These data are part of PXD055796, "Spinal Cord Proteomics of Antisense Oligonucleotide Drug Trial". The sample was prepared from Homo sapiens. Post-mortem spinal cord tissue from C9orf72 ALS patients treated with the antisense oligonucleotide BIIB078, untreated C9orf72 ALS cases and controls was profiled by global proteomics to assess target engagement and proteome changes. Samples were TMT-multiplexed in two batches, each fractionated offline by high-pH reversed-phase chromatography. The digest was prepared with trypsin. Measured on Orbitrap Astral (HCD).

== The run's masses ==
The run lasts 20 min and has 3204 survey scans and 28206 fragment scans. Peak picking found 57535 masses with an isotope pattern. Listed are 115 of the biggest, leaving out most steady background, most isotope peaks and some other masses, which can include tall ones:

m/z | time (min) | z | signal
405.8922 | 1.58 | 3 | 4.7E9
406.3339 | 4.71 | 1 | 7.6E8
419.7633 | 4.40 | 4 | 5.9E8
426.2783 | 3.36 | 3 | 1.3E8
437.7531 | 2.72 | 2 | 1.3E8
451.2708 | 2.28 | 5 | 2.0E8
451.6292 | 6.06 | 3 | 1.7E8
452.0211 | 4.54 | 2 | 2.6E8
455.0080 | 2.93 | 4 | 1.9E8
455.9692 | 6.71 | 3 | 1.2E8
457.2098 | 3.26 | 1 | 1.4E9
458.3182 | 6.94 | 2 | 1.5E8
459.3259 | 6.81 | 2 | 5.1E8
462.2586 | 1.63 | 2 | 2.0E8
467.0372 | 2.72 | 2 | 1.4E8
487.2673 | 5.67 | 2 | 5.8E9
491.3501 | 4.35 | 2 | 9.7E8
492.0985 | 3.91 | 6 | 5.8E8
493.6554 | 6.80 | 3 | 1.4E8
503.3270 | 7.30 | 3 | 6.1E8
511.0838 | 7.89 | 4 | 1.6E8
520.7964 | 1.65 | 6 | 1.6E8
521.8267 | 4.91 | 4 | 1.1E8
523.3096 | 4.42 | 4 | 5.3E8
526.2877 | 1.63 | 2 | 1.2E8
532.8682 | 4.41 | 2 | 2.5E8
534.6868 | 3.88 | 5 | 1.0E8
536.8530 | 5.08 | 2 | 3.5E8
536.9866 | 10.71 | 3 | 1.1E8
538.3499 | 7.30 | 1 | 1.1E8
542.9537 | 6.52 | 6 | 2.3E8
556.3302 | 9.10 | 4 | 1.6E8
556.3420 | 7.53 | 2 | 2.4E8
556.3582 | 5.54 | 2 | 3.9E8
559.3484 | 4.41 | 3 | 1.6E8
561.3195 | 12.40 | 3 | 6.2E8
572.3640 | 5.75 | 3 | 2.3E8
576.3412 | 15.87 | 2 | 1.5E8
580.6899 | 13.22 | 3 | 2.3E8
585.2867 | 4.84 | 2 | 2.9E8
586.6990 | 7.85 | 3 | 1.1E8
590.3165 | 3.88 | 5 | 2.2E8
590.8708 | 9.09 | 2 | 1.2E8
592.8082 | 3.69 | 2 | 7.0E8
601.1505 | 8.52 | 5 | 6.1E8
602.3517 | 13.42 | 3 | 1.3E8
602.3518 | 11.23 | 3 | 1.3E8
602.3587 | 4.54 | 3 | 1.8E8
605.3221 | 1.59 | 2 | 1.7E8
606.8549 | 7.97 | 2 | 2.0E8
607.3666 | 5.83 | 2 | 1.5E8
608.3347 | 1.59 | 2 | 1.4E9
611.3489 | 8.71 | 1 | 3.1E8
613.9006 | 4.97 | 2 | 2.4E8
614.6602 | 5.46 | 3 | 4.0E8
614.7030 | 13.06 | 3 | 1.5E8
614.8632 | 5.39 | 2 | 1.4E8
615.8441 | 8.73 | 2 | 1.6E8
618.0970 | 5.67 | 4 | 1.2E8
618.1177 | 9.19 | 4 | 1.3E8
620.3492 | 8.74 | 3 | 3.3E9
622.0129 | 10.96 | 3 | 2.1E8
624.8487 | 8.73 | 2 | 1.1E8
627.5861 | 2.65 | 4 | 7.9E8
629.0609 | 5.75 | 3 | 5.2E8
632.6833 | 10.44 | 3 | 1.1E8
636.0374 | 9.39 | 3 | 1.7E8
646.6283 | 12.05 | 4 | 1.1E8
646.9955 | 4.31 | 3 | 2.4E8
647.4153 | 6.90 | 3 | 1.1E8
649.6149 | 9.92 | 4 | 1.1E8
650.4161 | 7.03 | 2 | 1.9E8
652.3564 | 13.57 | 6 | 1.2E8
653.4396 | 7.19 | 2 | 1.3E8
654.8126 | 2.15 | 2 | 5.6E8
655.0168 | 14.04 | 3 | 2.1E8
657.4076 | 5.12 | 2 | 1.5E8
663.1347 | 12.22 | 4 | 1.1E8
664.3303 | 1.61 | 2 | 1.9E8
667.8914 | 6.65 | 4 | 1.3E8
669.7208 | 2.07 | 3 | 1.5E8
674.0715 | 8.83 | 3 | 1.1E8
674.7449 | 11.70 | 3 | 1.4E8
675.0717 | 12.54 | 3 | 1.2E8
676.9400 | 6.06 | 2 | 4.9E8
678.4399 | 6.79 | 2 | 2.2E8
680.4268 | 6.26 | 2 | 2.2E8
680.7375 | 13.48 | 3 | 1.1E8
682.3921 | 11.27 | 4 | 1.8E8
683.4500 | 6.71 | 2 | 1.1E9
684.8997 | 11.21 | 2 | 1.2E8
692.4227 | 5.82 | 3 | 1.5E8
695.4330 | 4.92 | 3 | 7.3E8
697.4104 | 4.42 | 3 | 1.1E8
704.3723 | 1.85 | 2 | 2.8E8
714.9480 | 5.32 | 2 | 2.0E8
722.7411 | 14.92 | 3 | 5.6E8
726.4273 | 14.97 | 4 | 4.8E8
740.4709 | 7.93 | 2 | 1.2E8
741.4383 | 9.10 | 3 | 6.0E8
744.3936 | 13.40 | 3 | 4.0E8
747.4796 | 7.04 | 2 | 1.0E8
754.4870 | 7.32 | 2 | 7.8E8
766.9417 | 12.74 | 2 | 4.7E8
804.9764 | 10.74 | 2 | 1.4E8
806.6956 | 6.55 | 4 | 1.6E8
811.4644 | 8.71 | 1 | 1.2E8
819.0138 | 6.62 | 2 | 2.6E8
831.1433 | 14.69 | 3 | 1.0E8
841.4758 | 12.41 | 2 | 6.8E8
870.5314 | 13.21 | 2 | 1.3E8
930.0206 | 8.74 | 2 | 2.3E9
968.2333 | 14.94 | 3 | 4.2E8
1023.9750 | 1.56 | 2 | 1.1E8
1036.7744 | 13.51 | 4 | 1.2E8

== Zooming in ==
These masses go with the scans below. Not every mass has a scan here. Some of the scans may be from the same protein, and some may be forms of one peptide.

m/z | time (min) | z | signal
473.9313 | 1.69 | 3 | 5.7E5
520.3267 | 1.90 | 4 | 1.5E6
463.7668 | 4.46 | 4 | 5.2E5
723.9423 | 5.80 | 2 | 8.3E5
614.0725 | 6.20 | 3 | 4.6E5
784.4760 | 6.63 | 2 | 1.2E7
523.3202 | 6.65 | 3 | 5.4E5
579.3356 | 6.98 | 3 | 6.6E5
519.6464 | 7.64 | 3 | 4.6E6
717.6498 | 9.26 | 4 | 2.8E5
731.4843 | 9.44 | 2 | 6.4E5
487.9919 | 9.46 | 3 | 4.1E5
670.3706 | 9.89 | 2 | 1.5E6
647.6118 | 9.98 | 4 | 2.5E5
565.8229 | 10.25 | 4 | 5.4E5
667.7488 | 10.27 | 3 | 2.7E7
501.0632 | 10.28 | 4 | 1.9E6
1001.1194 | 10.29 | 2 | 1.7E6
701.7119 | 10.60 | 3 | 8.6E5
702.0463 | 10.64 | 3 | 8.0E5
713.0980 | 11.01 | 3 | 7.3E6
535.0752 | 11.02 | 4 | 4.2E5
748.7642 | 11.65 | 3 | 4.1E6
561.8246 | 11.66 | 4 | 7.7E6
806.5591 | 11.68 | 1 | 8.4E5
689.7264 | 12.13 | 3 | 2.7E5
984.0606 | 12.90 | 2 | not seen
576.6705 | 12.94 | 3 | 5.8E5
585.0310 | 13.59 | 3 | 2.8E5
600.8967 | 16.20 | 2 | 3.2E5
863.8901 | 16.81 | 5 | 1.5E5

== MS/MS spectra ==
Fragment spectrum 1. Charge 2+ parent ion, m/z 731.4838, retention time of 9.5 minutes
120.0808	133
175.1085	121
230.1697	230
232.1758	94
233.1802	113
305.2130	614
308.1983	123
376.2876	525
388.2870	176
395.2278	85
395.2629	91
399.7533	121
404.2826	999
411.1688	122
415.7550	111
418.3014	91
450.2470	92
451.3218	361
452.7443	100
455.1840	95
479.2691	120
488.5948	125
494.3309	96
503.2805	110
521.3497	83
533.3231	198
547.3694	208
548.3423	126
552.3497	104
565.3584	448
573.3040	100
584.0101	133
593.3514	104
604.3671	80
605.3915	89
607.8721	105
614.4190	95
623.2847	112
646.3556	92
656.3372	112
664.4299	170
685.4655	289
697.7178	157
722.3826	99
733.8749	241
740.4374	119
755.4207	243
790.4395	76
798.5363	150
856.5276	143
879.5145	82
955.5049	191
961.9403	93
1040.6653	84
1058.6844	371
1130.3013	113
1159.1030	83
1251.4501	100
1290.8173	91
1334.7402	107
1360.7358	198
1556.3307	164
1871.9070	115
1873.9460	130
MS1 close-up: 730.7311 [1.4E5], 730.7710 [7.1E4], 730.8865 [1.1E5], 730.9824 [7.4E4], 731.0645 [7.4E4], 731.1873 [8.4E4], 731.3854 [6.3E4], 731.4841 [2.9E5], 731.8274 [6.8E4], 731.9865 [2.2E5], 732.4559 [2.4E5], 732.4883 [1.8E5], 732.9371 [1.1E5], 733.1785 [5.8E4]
Call: [TMTpro]-VPLAIVNK[TMTpro], confident
What each peak is: 305.2130 (intact tag) | 376.2876 (a1) | 395.2629 (int(PLAI)) | 404.2826 (b1) | 451.3218 (y1) | 494.3309 (int(PLAIV)) | 548.3423 (y2-NH3) | 565.3584 (y2) | 614.4190 (b3) | 664.4299 (y3) | 685.4655 (b4) | 798.5363 (b5) | 1058.6844 (y7)

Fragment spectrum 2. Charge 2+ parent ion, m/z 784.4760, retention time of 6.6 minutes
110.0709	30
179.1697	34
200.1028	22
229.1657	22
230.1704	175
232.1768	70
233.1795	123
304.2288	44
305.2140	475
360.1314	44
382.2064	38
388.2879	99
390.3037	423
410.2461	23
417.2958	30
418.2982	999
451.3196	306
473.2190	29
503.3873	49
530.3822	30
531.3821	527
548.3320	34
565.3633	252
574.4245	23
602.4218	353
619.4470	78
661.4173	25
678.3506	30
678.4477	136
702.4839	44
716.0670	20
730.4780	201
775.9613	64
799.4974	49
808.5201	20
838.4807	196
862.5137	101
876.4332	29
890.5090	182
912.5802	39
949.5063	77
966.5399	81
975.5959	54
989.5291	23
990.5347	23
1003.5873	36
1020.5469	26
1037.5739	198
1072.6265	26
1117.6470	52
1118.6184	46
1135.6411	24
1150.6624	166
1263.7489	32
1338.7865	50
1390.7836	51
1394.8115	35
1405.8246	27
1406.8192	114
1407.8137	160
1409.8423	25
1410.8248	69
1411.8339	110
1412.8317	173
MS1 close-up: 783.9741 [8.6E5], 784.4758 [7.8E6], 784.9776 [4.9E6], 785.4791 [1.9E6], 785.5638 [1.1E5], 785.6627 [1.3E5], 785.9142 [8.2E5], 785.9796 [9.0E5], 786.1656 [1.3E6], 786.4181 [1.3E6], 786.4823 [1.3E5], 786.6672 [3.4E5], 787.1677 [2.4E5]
Call: [TMTpro]-IIAQC[Carbamidomethyl]LNK[TMTpro], confident
What each peak is: 200.1028 (int(AQ)) | 305.2140 (intact tag) | 360.1314 (int(AQC[Carbamidomethyl])) | 390.3037 (a1) | 418.2982 (b1) | 451.3196 (y1) | 473.2190 (int(IAQC[Carbamidomethyl])) | 503.3873 (a2) | 531.3821 (b2) | 548.3320 (y2-NH3) | 565.3633 (y2) | 574.4245 (a3) | 602.4218 (b3) | 661.4173 (y3-NH3) | 678.4477 (y3) | 702.4839 (a4) | 730.4780 (b4) | 775.9613 (parent-NH3(2+)) | 838.4807 (y4) | 862.5137 (a5) | 890.5090 (b5) | 949.5063 (y5-NH3) | 966.5399 (y5) | 975.5959 (a6) | 1003.5873 (b6) | 1020.5469 (y6-NH3) | 1037.5739 (y6) | 1117.6470 (b7) | 1150.6624 (y7)

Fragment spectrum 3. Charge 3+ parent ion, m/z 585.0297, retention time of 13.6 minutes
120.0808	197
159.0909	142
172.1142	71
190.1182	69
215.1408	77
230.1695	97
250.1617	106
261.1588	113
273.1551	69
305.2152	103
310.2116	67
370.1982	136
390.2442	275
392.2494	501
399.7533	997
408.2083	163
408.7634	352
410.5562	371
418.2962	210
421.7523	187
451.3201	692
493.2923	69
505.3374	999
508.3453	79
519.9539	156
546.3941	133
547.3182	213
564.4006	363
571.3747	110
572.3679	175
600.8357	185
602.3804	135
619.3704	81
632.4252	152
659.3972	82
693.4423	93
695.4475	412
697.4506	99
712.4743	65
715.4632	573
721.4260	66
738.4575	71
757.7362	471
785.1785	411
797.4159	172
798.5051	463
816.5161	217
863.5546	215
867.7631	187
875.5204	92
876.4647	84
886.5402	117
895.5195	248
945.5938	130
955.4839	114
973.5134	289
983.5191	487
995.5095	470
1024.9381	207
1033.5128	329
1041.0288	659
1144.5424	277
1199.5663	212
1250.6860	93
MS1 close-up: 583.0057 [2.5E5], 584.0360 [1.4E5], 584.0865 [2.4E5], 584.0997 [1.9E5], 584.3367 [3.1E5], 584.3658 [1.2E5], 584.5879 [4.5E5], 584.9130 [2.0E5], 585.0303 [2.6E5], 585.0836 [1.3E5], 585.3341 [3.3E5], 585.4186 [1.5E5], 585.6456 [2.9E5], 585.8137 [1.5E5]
Call: [TMTpro]-SLPITIEMLK[TMTpro], confident
What each peak is: 305.2152 (intact tag) | 392.2494 (b1) | 451.3201 (y1) | 505.3374 (b2) | 546.3941 (y2-H2O) | 564.4006 (y2) | 602.3804 (b3) | 695.4475 (y3) | 697.4506 (b4-H2O) | 715.4632 (b4) | 798.5051 (b5-H2O) | 816.5161 (b5)

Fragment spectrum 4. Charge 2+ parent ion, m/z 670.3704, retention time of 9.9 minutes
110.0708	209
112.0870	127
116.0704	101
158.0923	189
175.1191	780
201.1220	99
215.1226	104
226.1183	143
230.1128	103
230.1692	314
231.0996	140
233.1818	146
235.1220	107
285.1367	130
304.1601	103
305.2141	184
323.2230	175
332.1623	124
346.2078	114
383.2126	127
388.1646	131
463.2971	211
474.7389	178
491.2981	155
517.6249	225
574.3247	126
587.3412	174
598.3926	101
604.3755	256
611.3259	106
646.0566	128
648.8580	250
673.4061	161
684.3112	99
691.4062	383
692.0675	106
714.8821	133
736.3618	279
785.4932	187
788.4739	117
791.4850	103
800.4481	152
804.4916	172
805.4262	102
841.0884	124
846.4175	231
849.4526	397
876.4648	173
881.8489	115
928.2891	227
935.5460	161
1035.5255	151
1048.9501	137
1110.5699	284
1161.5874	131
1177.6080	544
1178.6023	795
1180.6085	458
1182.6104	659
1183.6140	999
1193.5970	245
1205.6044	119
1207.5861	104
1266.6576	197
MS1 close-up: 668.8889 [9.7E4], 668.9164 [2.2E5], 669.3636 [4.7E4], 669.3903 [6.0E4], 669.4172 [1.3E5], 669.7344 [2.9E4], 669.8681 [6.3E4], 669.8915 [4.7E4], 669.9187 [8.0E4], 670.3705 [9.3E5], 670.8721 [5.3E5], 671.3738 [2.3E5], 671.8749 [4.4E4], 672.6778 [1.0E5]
Call: [TMTpro]-WISIMTER, confident
What each peak is: 112.0870 (imm R-NH3) | 158.0923 (y1-NH3) | 175.1191 (y1) | 304.1601 (y2) | 305.2141 (intact tag) | 332.1623 (int(SIM)) | 463.2971 (a1) | 491.2981 (b1) | 604.3755 (b2) | 673.4061 (b3-H2O) | 691.4062 (b3) | 736.3618 (y6) | 804.4916 (b4) | 849.4526 (y7) | 935.5460 (b5)

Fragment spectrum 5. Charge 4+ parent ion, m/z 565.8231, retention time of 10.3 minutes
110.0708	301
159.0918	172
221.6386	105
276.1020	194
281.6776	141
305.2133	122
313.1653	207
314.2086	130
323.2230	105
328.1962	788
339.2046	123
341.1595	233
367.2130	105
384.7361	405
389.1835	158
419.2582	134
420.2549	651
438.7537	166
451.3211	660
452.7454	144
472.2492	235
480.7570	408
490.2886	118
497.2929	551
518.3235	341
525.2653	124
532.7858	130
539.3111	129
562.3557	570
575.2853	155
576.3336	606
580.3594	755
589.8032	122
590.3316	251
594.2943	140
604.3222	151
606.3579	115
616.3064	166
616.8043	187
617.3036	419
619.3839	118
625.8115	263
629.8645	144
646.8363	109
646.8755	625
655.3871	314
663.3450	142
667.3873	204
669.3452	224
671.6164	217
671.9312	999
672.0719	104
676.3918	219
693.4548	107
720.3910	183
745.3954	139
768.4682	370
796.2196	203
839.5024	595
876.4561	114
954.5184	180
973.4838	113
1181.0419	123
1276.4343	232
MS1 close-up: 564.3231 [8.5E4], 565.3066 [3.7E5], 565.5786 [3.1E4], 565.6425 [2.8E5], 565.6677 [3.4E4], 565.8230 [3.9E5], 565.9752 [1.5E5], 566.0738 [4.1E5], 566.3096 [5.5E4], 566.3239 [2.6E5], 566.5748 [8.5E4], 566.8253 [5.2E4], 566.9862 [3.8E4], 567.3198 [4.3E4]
Call: [TMTpro]-NVHLAPGWLM[Oxidation]QLEK[TMTpro], confident
What each peak is: 110.0708 (imm H) | 159.0918 (imm W) | 276.1020 (int(M[Oxidation]Q)) | 281.6776 (y2-H2O(2+)) | 305.2133 (intact tag) | 328.1962 (b3(2+)) | 339.2046 (int(LAPG)) | 341.1595 (int(PGW)) | 384.7361 (b4(2+)) | 389.1835 (int(LM[Oxidation]Q)) | 419.2582 (b1) | 420.2549 (b5(2+)) | 451.3211 (y1) | 497.2929 (b7(2+)) | 518.3235 (b2) | 562.3557 (y2-H2O) | 580.3594 (y2) | 590.3316 (b8(2+)) | 646.8755 (b9(2+)) | 655.3871 (b3) | 693.4548 (y3) | 720.3910 (b10(2+)) | 768.4682 (b4) | 839.5024 (b5)

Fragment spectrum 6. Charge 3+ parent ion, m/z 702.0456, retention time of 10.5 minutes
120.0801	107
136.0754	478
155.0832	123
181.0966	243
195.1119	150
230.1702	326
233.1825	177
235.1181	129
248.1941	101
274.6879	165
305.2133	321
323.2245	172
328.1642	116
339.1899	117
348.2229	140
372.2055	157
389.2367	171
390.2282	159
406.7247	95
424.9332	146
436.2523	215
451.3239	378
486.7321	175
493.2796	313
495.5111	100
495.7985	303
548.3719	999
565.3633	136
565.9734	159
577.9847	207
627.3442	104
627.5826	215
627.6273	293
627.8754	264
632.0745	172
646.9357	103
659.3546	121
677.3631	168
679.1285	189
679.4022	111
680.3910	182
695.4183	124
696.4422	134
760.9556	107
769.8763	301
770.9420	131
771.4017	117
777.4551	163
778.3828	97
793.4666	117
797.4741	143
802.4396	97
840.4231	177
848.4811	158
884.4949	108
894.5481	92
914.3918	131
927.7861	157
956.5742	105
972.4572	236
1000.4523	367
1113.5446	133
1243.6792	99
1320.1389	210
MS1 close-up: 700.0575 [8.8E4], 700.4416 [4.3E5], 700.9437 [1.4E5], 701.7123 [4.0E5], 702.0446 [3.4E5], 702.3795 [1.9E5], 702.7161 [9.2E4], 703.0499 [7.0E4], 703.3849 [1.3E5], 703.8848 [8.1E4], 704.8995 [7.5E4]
Call: [TMTpro]-MGPSYC[Carbamidomethyl]LPPTFPK[TMTpro] via the M+1 peak, confident
What each peak is: 120.0801 (imm F) | 136.0754 (imm Y) | 274.6879 (y2(2+)) | 305.2133 (intact tag) | 348.2229 (y3(2+)) | 390.2282 (y4-NH3(2+)) | 436.2523 (b1) | 451.3239 (y1) | 493.2796 (b2) | 495.7985 (y6(2+)) | 548.3719 (y2) | 659.3546 (b4-H2O) | 677.3631 (b4) | 840.4231 (b5) | 972.4572 (a6) | 1000.4523 (b6) | 1113.5446 (b7)

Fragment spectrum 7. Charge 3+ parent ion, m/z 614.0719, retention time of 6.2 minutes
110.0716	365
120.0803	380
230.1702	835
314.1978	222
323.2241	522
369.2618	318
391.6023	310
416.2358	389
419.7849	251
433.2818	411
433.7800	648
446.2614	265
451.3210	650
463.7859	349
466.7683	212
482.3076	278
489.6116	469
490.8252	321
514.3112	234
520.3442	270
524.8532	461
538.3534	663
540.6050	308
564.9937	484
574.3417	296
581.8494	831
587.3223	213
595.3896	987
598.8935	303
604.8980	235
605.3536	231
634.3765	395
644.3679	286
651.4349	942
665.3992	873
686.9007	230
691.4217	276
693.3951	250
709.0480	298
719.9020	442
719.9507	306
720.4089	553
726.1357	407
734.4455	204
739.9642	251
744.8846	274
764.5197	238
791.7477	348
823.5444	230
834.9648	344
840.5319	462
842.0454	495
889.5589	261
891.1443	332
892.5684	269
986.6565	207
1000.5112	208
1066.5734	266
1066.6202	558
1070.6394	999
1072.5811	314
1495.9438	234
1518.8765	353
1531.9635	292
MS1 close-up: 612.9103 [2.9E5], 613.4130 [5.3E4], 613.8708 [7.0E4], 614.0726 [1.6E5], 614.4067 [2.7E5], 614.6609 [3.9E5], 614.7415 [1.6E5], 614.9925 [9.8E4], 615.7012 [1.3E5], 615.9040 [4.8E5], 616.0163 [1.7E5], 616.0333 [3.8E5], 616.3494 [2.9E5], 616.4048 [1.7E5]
Call: [TMTpro]-K[TMTpro]EPLILSK[TMTpro], leaning or [TMTpro]-K[TMTpro]EPLIISK[TMTpro], doubtful
What each peak is (best match): 369.2618 (b1(2+)) | 433.7800 (b2(2+)) | 451.3210 (y1) | 482.3076 (b3(2+)) | 520.3442 (y2-H2O) | 538.3534 (y2) | 595.3896 (b5(2+)) | 651.4349 (y3) | 764.5197 (y4)

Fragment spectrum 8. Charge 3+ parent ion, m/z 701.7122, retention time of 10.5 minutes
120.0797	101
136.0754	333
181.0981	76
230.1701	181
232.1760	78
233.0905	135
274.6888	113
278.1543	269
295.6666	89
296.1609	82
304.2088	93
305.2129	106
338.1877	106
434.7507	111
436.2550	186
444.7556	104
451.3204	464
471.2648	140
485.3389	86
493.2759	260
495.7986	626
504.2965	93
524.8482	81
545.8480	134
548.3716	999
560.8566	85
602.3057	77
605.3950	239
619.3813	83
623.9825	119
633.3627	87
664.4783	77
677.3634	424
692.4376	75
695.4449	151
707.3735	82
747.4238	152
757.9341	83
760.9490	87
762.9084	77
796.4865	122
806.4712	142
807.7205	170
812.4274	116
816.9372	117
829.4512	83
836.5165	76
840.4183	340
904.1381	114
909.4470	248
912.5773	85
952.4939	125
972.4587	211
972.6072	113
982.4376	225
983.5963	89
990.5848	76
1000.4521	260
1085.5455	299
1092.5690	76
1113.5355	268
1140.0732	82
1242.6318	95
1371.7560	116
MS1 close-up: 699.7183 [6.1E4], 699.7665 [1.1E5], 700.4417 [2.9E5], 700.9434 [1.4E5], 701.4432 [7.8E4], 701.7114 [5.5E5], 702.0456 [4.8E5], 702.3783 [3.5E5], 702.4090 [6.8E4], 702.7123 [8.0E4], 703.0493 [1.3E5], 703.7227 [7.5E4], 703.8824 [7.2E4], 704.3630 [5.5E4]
Call: [TMTpro]-MGPSYC[Carbamidomethyl]LPPTFPK[TMTpro], confident
What each peak is: 120.0797 (imm F) | 136.0754 (imm Y) | 274.6888 (y2(2+)) | 296.1609 (int(PPT)) | 305.2129 (intact tag) | 436.2550 (b1) | 451.3204 (y1) | 493.2759 (b2) | 495.7986 (y6(2+)) | 548.3716 (y2) | 677.3634 (b4) | 695.4449 (y3) | 796.4865 (y4) | 812.4274 (a5) | 840.4183 (b5) | 972.4587 (a6) | 982.4376 (b6-H2O) | 990.5848 (y6) | 1000.4521 (b6) | 1085.5455 (a7) | 1113.5355 (b7)

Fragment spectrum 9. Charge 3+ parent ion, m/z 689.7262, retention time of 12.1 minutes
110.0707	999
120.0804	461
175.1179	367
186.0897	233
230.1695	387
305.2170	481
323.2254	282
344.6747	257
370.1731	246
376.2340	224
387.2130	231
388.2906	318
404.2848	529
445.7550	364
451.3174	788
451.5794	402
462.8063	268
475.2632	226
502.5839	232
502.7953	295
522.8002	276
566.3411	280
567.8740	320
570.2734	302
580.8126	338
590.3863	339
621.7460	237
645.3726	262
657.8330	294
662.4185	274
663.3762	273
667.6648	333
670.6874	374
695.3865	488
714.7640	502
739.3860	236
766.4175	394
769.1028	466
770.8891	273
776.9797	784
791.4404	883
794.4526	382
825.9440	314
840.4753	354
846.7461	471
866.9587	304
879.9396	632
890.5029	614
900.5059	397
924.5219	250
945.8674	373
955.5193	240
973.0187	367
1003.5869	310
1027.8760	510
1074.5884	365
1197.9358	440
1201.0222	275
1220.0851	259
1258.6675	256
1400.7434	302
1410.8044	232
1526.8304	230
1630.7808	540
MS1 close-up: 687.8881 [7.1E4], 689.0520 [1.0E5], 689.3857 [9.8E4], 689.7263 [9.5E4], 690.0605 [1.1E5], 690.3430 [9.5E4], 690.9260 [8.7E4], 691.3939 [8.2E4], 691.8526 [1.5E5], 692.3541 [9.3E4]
Call: [TMTpro]-AWTQVLLGQAEDK[TMTpro], confident
What each peak is: 451.3174 (y1) | 566.3411 (y2) | 663.3762 (b3) | 695.3865 (y3) | 766.4175 (y4) | 791.4404 (b4) | 890.5029 (b5) | 1003.5869 (b6)

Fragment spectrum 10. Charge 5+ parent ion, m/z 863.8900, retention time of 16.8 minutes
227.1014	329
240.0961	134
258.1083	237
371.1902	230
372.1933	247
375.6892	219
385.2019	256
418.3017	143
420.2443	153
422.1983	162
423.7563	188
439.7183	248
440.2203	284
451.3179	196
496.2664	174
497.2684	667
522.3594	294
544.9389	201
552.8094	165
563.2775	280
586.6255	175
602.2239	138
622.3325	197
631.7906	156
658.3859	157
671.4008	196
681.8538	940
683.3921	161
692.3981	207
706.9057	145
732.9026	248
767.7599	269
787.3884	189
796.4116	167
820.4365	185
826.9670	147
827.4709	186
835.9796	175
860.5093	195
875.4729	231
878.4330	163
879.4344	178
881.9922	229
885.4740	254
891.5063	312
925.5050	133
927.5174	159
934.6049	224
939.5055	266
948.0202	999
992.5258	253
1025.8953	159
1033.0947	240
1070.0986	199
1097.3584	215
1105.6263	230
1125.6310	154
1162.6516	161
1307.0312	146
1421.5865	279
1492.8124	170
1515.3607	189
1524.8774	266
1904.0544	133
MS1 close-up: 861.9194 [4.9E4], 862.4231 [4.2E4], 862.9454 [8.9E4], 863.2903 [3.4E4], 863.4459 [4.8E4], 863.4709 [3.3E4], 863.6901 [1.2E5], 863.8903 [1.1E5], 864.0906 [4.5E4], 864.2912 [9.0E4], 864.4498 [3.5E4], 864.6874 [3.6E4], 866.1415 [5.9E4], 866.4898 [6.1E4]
Call: [TMTpro]-IAELEMGLLHLQQNIEIPEISLPIHPMITNVAK[TMTpro] via the M+2 peak, leaning
What each peak is: 418.3017 (b1) | 451.3179 (y1) | 522.3594 (y2) | 826.9670 (b12(2+)) | 827.4709 (b12(2+)+i) | 860.5093 (b5) | 881.9922 (b13-H2O(2+)) | 939.5055 (b14-NH3(2+)) | 948.0202 (b14(2+)) | 1125.6310 (b17(2+)) | 1524.8774 (b11) | 1904.0544 (y31-H2O(2+))

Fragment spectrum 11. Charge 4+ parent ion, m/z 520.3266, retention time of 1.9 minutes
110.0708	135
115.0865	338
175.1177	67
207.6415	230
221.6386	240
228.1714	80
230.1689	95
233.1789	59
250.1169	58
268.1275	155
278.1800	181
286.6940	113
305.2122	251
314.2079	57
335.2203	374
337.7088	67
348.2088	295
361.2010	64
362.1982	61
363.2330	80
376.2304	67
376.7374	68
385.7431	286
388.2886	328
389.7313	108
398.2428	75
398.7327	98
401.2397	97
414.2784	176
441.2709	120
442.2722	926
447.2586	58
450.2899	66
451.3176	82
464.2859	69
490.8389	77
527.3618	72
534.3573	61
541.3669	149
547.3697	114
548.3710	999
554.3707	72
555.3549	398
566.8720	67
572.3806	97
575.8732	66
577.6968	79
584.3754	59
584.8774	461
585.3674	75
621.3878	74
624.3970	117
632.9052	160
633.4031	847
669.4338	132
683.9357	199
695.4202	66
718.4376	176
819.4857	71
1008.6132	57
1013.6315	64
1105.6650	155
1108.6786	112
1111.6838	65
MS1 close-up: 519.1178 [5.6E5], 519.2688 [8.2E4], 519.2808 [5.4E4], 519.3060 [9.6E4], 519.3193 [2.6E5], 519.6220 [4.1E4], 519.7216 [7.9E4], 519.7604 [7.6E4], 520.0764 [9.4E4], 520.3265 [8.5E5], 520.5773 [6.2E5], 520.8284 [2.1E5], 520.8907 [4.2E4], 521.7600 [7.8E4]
Call: [TMTpro]-HLRTPSTK[TMTpro]PK[TMTpro] via the M+1 peak, fairly confident
What each peak is: 110.0708 (imm H) | 221.6386 (b1(2+)) | 278.1800 (b2(2+)) | 305.2122 (intact tag) | 398.2428 (b4-NH3(2+)) | 414.2784 (a1) | 442.2722 (b1) | 451.3176 (y1) | 490.8389 (y3(2+)) | 527.3618 (a2) | 534.3573 (int(TK[TMTpro])) | 541.3669 (y4(2+)) | 548.3710 (y2) | 555.3549 (b2) | 575.8732 (y5-H2O(2+)) | 584.8774 (y5(2+)) | 621.3878 (int(STK[TMTpro])) | 624.3970 (y6-H2O(2+)) | 633.4031 (y6(2+)) | 683.9357 (y7(2+)) | 718.4376 (int(PSTK[TMTpro]))

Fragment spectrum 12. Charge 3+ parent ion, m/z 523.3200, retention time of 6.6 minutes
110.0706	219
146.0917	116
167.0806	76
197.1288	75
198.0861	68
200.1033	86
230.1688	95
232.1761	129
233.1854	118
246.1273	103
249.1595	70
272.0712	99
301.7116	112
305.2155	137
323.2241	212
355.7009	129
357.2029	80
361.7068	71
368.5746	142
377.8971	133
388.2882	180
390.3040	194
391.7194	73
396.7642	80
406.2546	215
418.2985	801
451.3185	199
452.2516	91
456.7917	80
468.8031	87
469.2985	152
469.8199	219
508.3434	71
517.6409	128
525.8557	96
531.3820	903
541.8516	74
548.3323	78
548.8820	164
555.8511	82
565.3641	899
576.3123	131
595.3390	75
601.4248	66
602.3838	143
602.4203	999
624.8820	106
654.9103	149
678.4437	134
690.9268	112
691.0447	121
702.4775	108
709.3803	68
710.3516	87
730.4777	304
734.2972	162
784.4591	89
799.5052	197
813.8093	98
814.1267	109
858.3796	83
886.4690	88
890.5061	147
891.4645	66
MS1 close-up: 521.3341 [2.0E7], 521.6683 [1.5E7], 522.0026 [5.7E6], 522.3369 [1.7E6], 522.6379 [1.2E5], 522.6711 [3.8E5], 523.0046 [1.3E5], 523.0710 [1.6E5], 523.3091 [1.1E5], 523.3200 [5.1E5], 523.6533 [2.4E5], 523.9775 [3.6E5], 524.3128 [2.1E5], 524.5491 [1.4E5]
Same neutral mass as scan 2, in a different charge state and at about the same time. The peaks in common include that scan's b1, b2, b3, b4, b5, y1, y2 and y3.
Call: [TMTpro]-IIAQC[Carbamidomethyl]LNK[TMTpro], confident
What each peak is: 200.1033 (int(AQ)) | 305.2155 (intact tag) | 390.3040 (a1) | 418.2985 (b1) | 451.3185 (y1) | 517.6409 (parent-NH3(3+)) | 531.3820 (b2) | 548.3323 (y2-NH3) | 565.3641 (y2) | 602.4203 (b3) | 678.4437 (y3) | 730.4777 (b4) | 890.5061 (b5)

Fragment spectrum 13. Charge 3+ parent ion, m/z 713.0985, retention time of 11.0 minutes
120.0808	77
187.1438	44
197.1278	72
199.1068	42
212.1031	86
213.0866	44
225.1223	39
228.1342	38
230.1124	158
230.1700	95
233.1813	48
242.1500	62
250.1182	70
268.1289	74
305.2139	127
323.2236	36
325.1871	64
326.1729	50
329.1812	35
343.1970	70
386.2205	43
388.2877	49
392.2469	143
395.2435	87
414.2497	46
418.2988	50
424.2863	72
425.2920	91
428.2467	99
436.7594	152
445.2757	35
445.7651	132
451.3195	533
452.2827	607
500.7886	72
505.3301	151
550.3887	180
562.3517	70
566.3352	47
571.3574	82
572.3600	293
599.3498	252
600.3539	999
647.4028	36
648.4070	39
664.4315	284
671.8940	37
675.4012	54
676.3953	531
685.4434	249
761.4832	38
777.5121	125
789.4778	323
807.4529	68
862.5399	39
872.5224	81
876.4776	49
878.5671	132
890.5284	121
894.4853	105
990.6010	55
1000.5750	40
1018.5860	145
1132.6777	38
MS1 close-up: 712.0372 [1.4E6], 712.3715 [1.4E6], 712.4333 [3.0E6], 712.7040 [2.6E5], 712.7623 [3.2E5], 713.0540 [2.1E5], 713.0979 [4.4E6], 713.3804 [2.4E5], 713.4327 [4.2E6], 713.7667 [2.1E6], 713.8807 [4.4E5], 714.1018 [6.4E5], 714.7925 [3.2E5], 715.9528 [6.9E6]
Call: [TMTpro]-SIGNLTQLQTLNVK[TMTpro], confident
What each peak is: 305.2139 (intact tag) | 325.1871 (int(LTQ-H2O)) | 329.1812 (int(NLT)) | 343.1970 (int(LTQ)) | 392.2469 (b1) | 451.3195 (y1) | 505.3301 (b2) | 550.3887 (y2) | 562.3517 (b3) | 647.4028 (y3-NH3) | 664.4315 (y3) | 676.3953 (b4) | 761.4832 (a5) | 777.5121 (y4) | 789.4778 (b5) | 872.5224 (b6-H2O) | 878.5671 (y5) | 890.5284 (b6) | 1000.5750 (b7-H2O) | 1018.5860 (b7)

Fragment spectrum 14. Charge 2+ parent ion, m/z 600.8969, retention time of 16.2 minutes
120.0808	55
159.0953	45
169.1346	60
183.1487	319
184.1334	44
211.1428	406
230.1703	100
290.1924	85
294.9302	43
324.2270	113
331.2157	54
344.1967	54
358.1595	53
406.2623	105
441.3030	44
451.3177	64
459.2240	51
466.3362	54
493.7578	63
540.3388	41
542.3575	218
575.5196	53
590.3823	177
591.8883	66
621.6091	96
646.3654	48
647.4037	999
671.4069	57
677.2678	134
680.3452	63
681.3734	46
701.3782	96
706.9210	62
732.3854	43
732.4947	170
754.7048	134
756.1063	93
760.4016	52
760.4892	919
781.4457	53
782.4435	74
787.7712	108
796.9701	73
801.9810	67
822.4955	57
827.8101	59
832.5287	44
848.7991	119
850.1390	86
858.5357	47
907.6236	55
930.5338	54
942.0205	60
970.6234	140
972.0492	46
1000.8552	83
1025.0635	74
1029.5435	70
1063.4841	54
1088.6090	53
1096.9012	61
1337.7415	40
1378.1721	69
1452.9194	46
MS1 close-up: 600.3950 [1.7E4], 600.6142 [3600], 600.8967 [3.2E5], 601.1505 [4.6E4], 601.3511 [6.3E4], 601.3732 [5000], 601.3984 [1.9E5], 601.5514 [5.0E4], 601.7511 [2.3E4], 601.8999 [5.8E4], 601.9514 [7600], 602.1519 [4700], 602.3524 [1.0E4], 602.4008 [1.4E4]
Call: [TMTpro]-TLAGLPLLV, confident
What each peak is: 324.2270 (int(LPL)) | 406.2623 (b1) | 441.3030 (y4) | 590.3823 (b3) | 591.8883 (parent-H2O(2+)) | 647.4037 (b4) | 732.4947 (a5) | 760.4892 (b5) | 970.6234 (b7)

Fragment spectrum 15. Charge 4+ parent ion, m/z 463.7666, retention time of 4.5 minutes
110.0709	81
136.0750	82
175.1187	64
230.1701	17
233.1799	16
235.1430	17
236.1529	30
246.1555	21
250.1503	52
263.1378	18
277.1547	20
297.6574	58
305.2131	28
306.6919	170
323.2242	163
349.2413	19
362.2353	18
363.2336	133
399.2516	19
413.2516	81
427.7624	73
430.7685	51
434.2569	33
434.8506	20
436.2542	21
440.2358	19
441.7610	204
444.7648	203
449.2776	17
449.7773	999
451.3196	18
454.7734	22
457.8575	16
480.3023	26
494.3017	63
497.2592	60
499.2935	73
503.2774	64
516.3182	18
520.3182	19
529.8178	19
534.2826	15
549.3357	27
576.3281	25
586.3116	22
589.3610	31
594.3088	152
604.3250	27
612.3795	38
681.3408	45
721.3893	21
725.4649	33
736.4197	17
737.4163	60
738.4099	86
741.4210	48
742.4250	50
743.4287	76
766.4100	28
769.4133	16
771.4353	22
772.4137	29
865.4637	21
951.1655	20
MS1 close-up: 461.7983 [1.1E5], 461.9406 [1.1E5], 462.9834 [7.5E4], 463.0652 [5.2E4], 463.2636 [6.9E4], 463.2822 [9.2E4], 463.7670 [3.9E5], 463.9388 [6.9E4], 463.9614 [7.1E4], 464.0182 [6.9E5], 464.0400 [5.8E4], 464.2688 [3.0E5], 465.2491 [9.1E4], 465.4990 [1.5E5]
Call: [TMTpro]-GHLLYVALSPGQHR, confident
What each peak is: 110.0709 (imm H) | 136.0750 (imm Y) | 175.1187 (y1) | 250.1503 (b2(2+)) | 297.6574 (y5(2+)) | 305.2131 (intact tag) | 306.6919 (b3(2+)) | 362.2353 (b1) | 363.2336 (b4(2+)) | 440.2358 (y3) | 444.7648 (b5(2+)) | 494.3017 (b6(2+)) | 497.2592 (y4) | 499.2935 (b2) | 529.8178 (b7(2+)) | 594.3088 (y5) | 612.3795 (b3) | 681.3408 (y6) | 725.4649 (b4) | 865.4637 (y8)

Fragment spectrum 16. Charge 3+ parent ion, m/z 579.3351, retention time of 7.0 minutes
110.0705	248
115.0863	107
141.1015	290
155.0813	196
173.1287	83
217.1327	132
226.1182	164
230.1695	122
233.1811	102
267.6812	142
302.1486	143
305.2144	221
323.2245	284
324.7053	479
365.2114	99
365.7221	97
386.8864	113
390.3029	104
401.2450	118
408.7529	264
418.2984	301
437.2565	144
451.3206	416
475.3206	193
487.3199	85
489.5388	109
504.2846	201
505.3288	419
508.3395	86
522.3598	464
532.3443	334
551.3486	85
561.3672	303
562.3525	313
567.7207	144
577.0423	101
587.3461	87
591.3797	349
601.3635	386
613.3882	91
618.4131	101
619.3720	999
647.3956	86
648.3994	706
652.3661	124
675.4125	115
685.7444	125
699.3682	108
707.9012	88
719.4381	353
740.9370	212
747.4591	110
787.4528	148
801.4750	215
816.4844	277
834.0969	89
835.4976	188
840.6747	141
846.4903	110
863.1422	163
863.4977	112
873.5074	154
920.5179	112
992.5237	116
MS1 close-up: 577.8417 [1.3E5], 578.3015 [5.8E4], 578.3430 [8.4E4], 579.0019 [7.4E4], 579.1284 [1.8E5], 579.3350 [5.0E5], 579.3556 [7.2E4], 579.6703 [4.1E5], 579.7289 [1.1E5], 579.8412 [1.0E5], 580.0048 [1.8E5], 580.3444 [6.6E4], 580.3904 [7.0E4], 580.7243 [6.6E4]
Call: [TMTpro]-LGGSPFGPAGT[Dehydrated]GK[TMTpro], fairly confident
What each peak is: 155.0813 (int(GP)) | 226.1182 (int(GPA)) | 302.1486 (int(PFG)) | 305.2144 (intact tag) | 324.7053 (y4(2+)) | 390.3029 (a1) | 408.7529 (y6(2+)) | 418.2984 (b1) | 437.2565 (y7(2+)) | 451.3206 (y1) | 475.3206 (b2) | 508.3395 (y2) | 532.3443 (b3) | 591.3797 (y3) | 601.3635 (b4-H2O) | 619.3720 (b4) | 648.3994 (y4) | 719.4381 (y5) | 816.4844 (y6) | 835.4976 (a6) | 863.4977 (b6) | 873.5074 (y7) | 920.5179 (b7)

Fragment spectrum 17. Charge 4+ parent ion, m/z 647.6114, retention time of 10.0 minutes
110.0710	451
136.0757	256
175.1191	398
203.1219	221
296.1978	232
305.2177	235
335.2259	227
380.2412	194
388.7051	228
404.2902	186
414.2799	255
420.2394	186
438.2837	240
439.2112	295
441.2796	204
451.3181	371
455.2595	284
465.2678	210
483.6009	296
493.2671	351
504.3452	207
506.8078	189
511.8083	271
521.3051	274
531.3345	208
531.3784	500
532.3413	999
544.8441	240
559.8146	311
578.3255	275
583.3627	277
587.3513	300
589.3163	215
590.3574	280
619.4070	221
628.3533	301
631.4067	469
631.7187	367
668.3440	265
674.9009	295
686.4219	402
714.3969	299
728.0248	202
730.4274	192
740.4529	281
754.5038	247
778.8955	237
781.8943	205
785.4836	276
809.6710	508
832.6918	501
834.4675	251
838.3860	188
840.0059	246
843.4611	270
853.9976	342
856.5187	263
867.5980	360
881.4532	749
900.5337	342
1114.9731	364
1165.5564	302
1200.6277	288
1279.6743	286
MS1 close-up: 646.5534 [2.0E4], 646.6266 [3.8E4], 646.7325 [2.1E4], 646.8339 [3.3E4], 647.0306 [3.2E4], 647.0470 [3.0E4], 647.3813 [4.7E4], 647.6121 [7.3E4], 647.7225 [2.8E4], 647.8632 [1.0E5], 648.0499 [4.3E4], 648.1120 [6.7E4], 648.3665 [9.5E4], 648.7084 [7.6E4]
Call: [TMTpro]-NLVQC[Carbamidomethyl]IQNK[TMTpro]PLYFADR, tentative
What each peak is: 136.0757 (imm Y) | 175.1191 (y1) | 504.3452 (a2) | 532.3413 (b2) | 631.4067 (b3) | 714.3969 (y9(2+)) | 853.9976 (b9(2+)) | 881.4532 (y7)

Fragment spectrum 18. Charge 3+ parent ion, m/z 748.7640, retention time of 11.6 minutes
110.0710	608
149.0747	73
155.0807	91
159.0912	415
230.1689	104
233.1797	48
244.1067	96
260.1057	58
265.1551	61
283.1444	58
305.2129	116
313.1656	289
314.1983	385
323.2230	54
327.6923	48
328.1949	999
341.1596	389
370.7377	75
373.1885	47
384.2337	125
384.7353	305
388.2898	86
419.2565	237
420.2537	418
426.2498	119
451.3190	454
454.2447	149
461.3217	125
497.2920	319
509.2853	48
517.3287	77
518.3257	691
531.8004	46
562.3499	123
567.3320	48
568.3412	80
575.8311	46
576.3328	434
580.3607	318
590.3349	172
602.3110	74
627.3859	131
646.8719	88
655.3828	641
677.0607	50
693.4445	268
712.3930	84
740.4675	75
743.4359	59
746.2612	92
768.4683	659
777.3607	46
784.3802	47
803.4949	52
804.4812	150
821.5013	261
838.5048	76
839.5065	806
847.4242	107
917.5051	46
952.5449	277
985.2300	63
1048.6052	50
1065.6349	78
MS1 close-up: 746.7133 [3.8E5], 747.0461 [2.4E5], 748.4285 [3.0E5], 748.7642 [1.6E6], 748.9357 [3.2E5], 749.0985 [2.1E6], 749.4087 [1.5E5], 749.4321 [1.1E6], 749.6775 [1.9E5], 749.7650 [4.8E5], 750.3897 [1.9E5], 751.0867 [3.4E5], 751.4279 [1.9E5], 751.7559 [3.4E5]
Against scan 5, the neutral mass is about 15.99 Da lighter. Shared peaks include that scan's b5, b5(2+), b7(2+), b8(2+), b9(2+), y1, y2 and y3. Shifted by that mass, divided by the ion's charge: that scan's b10(2+) to 712.3930.
Call: [TMTpro]-NVHLAPGWLMQLEK[TMTpro], confident
What each peak is: 110.0710 (imm H) | 155.0807 (int(PG)) | 159.0912 (imm W) | 244.1067 (int(GW)) | 260.1057 (int(MQ)) | 305.2129 (intact tag) | 328.1949 (b3(2+)) | 341.1596 (int(PGW)) | 373.1885 (int(LMQ)) | 384.7353 (b4(2+)) | 419.2565 (b1) | 420.2537 (b5(2+)) | 451.3190 (y1) | 454.2447 (int(PGWL)) | 497.2920 (b7(2+)) | 518.3257 (b2) | 562.3499 (y2-H2O) | 580.3607 (y2) | 590.3349 (b8(2+)) | 627.3859 (a3) | 646.8719 (b9(2+)) | 655.3828 (b3) | 693.4445 (y3) | 712.3930 (b10(2+)) | 740.4675 (a4) | 768.4683 (b4) | 803.4949 (y4-H2O) | 804.4812 (y4-NH3) | 821.5013 (y4) | 839.5065 (b5) | 952.5449 (y5) | 1048.6052 (y6-NH3) | 1065.6349 (y6)

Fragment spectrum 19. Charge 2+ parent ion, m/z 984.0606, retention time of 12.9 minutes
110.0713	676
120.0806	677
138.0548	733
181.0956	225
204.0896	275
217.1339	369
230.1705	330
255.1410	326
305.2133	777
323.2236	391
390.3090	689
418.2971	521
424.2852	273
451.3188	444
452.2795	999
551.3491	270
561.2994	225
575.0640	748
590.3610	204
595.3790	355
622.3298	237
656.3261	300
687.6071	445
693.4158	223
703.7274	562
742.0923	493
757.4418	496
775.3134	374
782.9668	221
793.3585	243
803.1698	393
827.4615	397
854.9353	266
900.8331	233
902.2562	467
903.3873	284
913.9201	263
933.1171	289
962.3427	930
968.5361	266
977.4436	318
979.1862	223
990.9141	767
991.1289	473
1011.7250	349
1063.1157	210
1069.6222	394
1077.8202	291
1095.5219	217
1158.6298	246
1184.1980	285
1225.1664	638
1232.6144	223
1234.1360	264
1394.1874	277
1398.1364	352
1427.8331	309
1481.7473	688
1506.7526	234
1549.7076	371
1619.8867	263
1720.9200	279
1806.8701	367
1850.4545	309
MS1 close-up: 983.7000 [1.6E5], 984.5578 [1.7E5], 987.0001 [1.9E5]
Call: [TMTpro]-FVFEAPYTLSGK[TMTpro], confident
What each peak is: 120.0806 (imm F) | 305.2133 (intact tag) | 424.2852 (a1) | 451.3188 (y1) | 452.2795 (b1) | 551.3491 (b2) | 595.3790 (y3) | 827.4615 (b4) | 1069.6222 (y7) | 1158.6298 (b7)

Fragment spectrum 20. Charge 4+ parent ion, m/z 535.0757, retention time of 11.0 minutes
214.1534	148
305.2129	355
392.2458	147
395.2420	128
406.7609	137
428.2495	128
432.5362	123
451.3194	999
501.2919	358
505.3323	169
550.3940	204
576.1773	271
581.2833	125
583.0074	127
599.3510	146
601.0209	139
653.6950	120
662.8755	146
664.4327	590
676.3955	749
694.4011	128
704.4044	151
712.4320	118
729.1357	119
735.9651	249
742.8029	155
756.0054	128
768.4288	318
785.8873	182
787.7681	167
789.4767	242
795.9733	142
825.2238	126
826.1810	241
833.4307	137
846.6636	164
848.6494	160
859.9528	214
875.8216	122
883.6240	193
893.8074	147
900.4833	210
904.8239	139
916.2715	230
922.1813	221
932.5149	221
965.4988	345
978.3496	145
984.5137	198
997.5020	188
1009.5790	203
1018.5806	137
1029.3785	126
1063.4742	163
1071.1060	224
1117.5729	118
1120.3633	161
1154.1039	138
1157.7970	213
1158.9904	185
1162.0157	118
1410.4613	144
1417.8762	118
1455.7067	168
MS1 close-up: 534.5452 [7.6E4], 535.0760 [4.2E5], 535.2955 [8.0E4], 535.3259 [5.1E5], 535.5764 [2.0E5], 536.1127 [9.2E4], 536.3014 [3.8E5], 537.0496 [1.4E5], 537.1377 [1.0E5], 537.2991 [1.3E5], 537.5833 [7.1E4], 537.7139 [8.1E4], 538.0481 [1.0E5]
Same neutral mass as scan 13, in a different charge state and at about the same time. Shared peaks include that scan's b1, b2, b4, b5, b7, y1, y2 and y3.
Call: [TMTpro]-SIGNLTQLQTLNVK[TMTpro], confident
What each peak is: 305.2129 (intact tag) | 392.2458 (b1) | 428.2495 (int(TLNV)) | 451.3194 (y1) | 505.3323 (b2) | 550.3940 (y2) | 664.4327 (y3) | 676.3955 (b4) | 789.4767 (b5) | 1018.5806 (b7)

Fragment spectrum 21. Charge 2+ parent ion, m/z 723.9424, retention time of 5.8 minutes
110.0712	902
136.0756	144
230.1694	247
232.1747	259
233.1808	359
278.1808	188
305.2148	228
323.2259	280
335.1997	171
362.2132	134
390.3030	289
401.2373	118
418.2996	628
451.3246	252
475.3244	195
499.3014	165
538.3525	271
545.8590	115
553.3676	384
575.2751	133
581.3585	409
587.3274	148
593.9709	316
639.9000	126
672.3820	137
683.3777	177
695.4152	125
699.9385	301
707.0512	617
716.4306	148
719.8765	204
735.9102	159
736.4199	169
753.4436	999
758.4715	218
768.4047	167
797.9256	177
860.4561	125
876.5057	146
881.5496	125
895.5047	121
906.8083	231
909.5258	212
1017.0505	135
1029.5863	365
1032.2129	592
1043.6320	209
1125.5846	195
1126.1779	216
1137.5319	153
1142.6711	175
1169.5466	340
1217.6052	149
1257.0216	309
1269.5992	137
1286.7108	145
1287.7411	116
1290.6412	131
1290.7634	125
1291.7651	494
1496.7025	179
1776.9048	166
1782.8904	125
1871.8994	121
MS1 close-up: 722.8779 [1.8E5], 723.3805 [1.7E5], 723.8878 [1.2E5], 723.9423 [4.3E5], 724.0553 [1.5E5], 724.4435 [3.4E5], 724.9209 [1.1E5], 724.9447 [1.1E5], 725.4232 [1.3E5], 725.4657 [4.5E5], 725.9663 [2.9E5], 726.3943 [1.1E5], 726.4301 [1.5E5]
Call: [TMTpro]-LYLTNSK[TMTpro], tentative
What each peak is: 136.0756 (imm Y) | 305.2148 (intact tag) | 390.3030 (a1) | 418.2996 (b1) | 451.3246 (y1) | 538.3525 (y2) | 553.3676 (a2) | 581.3585 (b2) | 736.4199 (y4-NH3) | 753.4436 (y4) | 909.5258 (b5) | 1029.5863 (y6)

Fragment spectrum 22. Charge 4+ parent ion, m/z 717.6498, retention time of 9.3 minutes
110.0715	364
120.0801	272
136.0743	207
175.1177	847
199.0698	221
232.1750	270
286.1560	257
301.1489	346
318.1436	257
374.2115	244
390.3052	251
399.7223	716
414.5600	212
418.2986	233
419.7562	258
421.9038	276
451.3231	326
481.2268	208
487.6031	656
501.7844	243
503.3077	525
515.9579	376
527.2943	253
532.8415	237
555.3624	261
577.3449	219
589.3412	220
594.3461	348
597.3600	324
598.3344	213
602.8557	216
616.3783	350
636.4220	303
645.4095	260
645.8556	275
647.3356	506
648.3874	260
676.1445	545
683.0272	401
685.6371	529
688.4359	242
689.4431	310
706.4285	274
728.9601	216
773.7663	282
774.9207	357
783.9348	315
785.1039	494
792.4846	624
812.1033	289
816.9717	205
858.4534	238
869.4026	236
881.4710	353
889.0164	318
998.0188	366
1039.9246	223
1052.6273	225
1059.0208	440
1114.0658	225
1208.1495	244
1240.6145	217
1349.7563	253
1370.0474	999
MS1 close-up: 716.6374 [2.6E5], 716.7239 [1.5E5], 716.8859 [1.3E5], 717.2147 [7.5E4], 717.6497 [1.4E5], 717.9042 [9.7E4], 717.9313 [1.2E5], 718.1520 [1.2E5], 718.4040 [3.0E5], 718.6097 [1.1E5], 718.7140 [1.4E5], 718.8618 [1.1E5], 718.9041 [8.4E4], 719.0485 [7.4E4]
Call: [TMTpro]-LHQDPGQPLYILWNAHTQK[TMTpro], fairly confident
What each peak is: 110.0715 (imm H) | 136.0743 (imm Y) | 390.3052 (a1) | 399.7223 (b4(2+)) | 418.2986 (b1) | 451.3231 (y1) | 501.7844 (y6(2+)) | 555.3624 (b2) | 645.8556 (b9(2+)) | 774.9207 (b11-H2O(2+)) | 783.9348 (b11(2+))

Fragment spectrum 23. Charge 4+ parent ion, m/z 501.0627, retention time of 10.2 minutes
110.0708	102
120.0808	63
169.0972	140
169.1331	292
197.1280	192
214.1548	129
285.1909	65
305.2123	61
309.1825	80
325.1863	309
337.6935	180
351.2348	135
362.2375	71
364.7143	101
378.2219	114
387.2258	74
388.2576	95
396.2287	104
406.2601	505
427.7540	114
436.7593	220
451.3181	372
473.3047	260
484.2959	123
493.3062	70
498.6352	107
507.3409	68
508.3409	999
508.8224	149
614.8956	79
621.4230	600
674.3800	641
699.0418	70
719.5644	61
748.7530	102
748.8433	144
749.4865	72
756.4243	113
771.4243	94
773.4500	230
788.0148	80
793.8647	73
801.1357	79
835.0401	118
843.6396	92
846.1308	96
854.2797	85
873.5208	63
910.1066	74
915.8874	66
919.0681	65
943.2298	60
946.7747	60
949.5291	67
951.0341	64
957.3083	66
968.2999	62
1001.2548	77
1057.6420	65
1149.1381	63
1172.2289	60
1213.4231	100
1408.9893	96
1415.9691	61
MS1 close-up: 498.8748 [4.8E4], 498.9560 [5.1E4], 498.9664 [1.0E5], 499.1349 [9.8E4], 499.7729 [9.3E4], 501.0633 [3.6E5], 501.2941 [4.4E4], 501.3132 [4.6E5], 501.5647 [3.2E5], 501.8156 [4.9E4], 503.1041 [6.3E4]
Call: [TMTpro]-TPNGVVLAPVQLGK[TMTpro], confident
What each peak is: 169.0972 (int(AP)) | 169.1331 (int(PV-CO)) | 197.1280 (int(PV)) | 305.2123 (intact tag) | 325.1863 (int(PVQ)) | 406.2601 (b1) | 451.3181 (y1) | 473.3047 (y6(2+)) | 508.3409 (y2) | 508.8224 (y7(2+)) | 614.8956 (y9(2+)) | 621.4230 (y3) | 674.3800 (b4) | 749.4865 (y4) | 756.4243 (b5-NH3) | 773.4500 (b5)

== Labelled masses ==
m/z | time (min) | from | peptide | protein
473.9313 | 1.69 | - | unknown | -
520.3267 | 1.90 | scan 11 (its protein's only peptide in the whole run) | [TMTpro]-HLRTPSTK[TMTpro]PK[TMTpro] via the M+1 peak | SPECC1 (rests on one peptide)
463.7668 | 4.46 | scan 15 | [TMTpro]-GHLLYVALSPGQHR | PFAS
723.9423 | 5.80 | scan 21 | [TMTpro]-LYLTNSK[TMTpro] (only a guess) | AP3B1 (or a close relative), if the peptide is right
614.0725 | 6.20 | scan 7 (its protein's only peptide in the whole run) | [TMTpro]-K[TMTpro]EPLILSK[TMTpro] (I or L uncertain) | CDH10 (or a close relative) (rests on one peptide)
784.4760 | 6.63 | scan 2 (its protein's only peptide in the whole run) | [TMTpro]-IIAQC[Carbamidomethyl]LNK[TMTpro] | NDUFS2 (rests on one peptide)
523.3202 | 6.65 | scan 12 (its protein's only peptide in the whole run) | [TMTpro]-IIAQC[Carbamidomethyl]LNK[TMTpro] | NDUFS2 (rests on one peptide)
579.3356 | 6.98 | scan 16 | [TMTpro]-LGGSPFGPAGT[Dehydrated]GK[TMTpro] | DYNC1H1
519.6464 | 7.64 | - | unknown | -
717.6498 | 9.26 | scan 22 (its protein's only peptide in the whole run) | [TMTpro]-LHQDPGQPLYILWNAHTQK[TMTpro] | DENND4A (rests on one peptide)
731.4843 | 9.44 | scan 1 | [TMTpro]-VPLAIVNK[TMTpro] | DYNC1H1
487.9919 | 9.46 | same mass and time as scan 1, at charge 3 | [TMTpro]-VPLAIVNK[TMTpro] | DYNC1H1
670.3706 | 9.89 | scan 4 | [TMTpro]-WISIMTER | ANXA2 (or a close relative)
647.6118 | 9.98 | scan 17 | [TMTpro]-NLVQC[Carbamidomethyl]IQNK[TMTpro]PLYFADR (uncertain) | ANXA2, if the peptide is right
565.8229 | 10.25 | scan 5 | [TMTpro]-NVHLAPGWLM[Oxidation]QLEK[TMTpro] | DYNC1H1
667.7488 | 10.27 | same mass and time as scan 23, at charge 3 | [TMTpro]-TPNGVVLAPVQLGK[TMTpro] | DYNC1H1
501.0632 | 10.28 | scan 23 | [TMTpro]-TPNGVVLAPVQLGK[TMTpro] | DYNC1H1
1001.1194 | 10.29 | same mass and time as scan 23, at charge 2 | [TMTpro]-TPNGVVLAPVQLGK[TMTpro] | DYNC1H1
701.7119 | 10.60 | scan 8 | [TMTpro]-MGPSYC[Carbamidomethyl]LPPTFPK[TMTpro] | PFAS
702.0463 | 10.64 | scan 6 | [TMTpro]-MGPSYC[Carbamidomethyl]LPPTFPK[TMTpro] via the M+1 peak | PFAS
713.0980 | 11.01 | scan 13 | [TMTpro]-SIGNLTQLQTLNVK[TMTpro] | LRSAM1
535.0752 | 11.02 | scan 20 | [TMTpro]-SIGNLTQLQTLNVK[TMTpro] | LRSAM1
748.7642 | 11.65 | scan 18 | [TMTpro]-NVHLAPGWLMQLEK[TMTpro] | DYNC1H1
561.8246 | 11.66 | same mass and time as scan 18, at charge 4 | [TMTpro]-NVHLAPGWLMQLEK[TMTpro] | DYNC1H1
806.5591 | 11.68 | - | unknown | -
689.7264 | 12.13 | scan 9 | [TMTpro]-AWTQVLLGQAEDK[TMTpro] | DYNC1H1
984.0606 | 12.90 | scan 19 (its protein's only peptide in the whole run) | [TMTpro]-FVFEAPYTLSGK[TMTpro] | DOCK11 (rests on one peptide)
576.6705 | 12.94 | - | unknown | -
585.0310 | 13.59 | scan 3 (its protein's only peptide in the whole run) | [TMTpro]-SLPITIEMLK[TMTpro] | PHACTR4 (rests on one peptide)
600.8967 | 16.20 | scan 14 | [TMTpro]-TLAGLPLLV | EIF5B
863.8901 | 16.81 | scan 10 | [TMTpro]-IAELEMGLLHLQQNIEIPEISLPIHPMITNVAK[TMTpro] via the M+2 peak (uncertain) | DYNC1H1, if the peptide is right

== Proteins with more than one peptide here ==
- Scans 1, 5, 9, 16, 18 and 23: 5 peptides of Cytoplasmic dynein 1 heavy chain 1 (DYNC1H1, Q14204). These scans cover residues 760-767, 921-933, 1900-1912, 2644-2657 and 4098-4111 of its 4646 residues. Scan 10 may belong here too.
- Scans 6, 8 and 15: 2 peptides of Phosphoribosylformylglycinamidine synthase (PFAS, O15067). These scans cover residues 849-862 and 1039-1051 of its 1338 residues.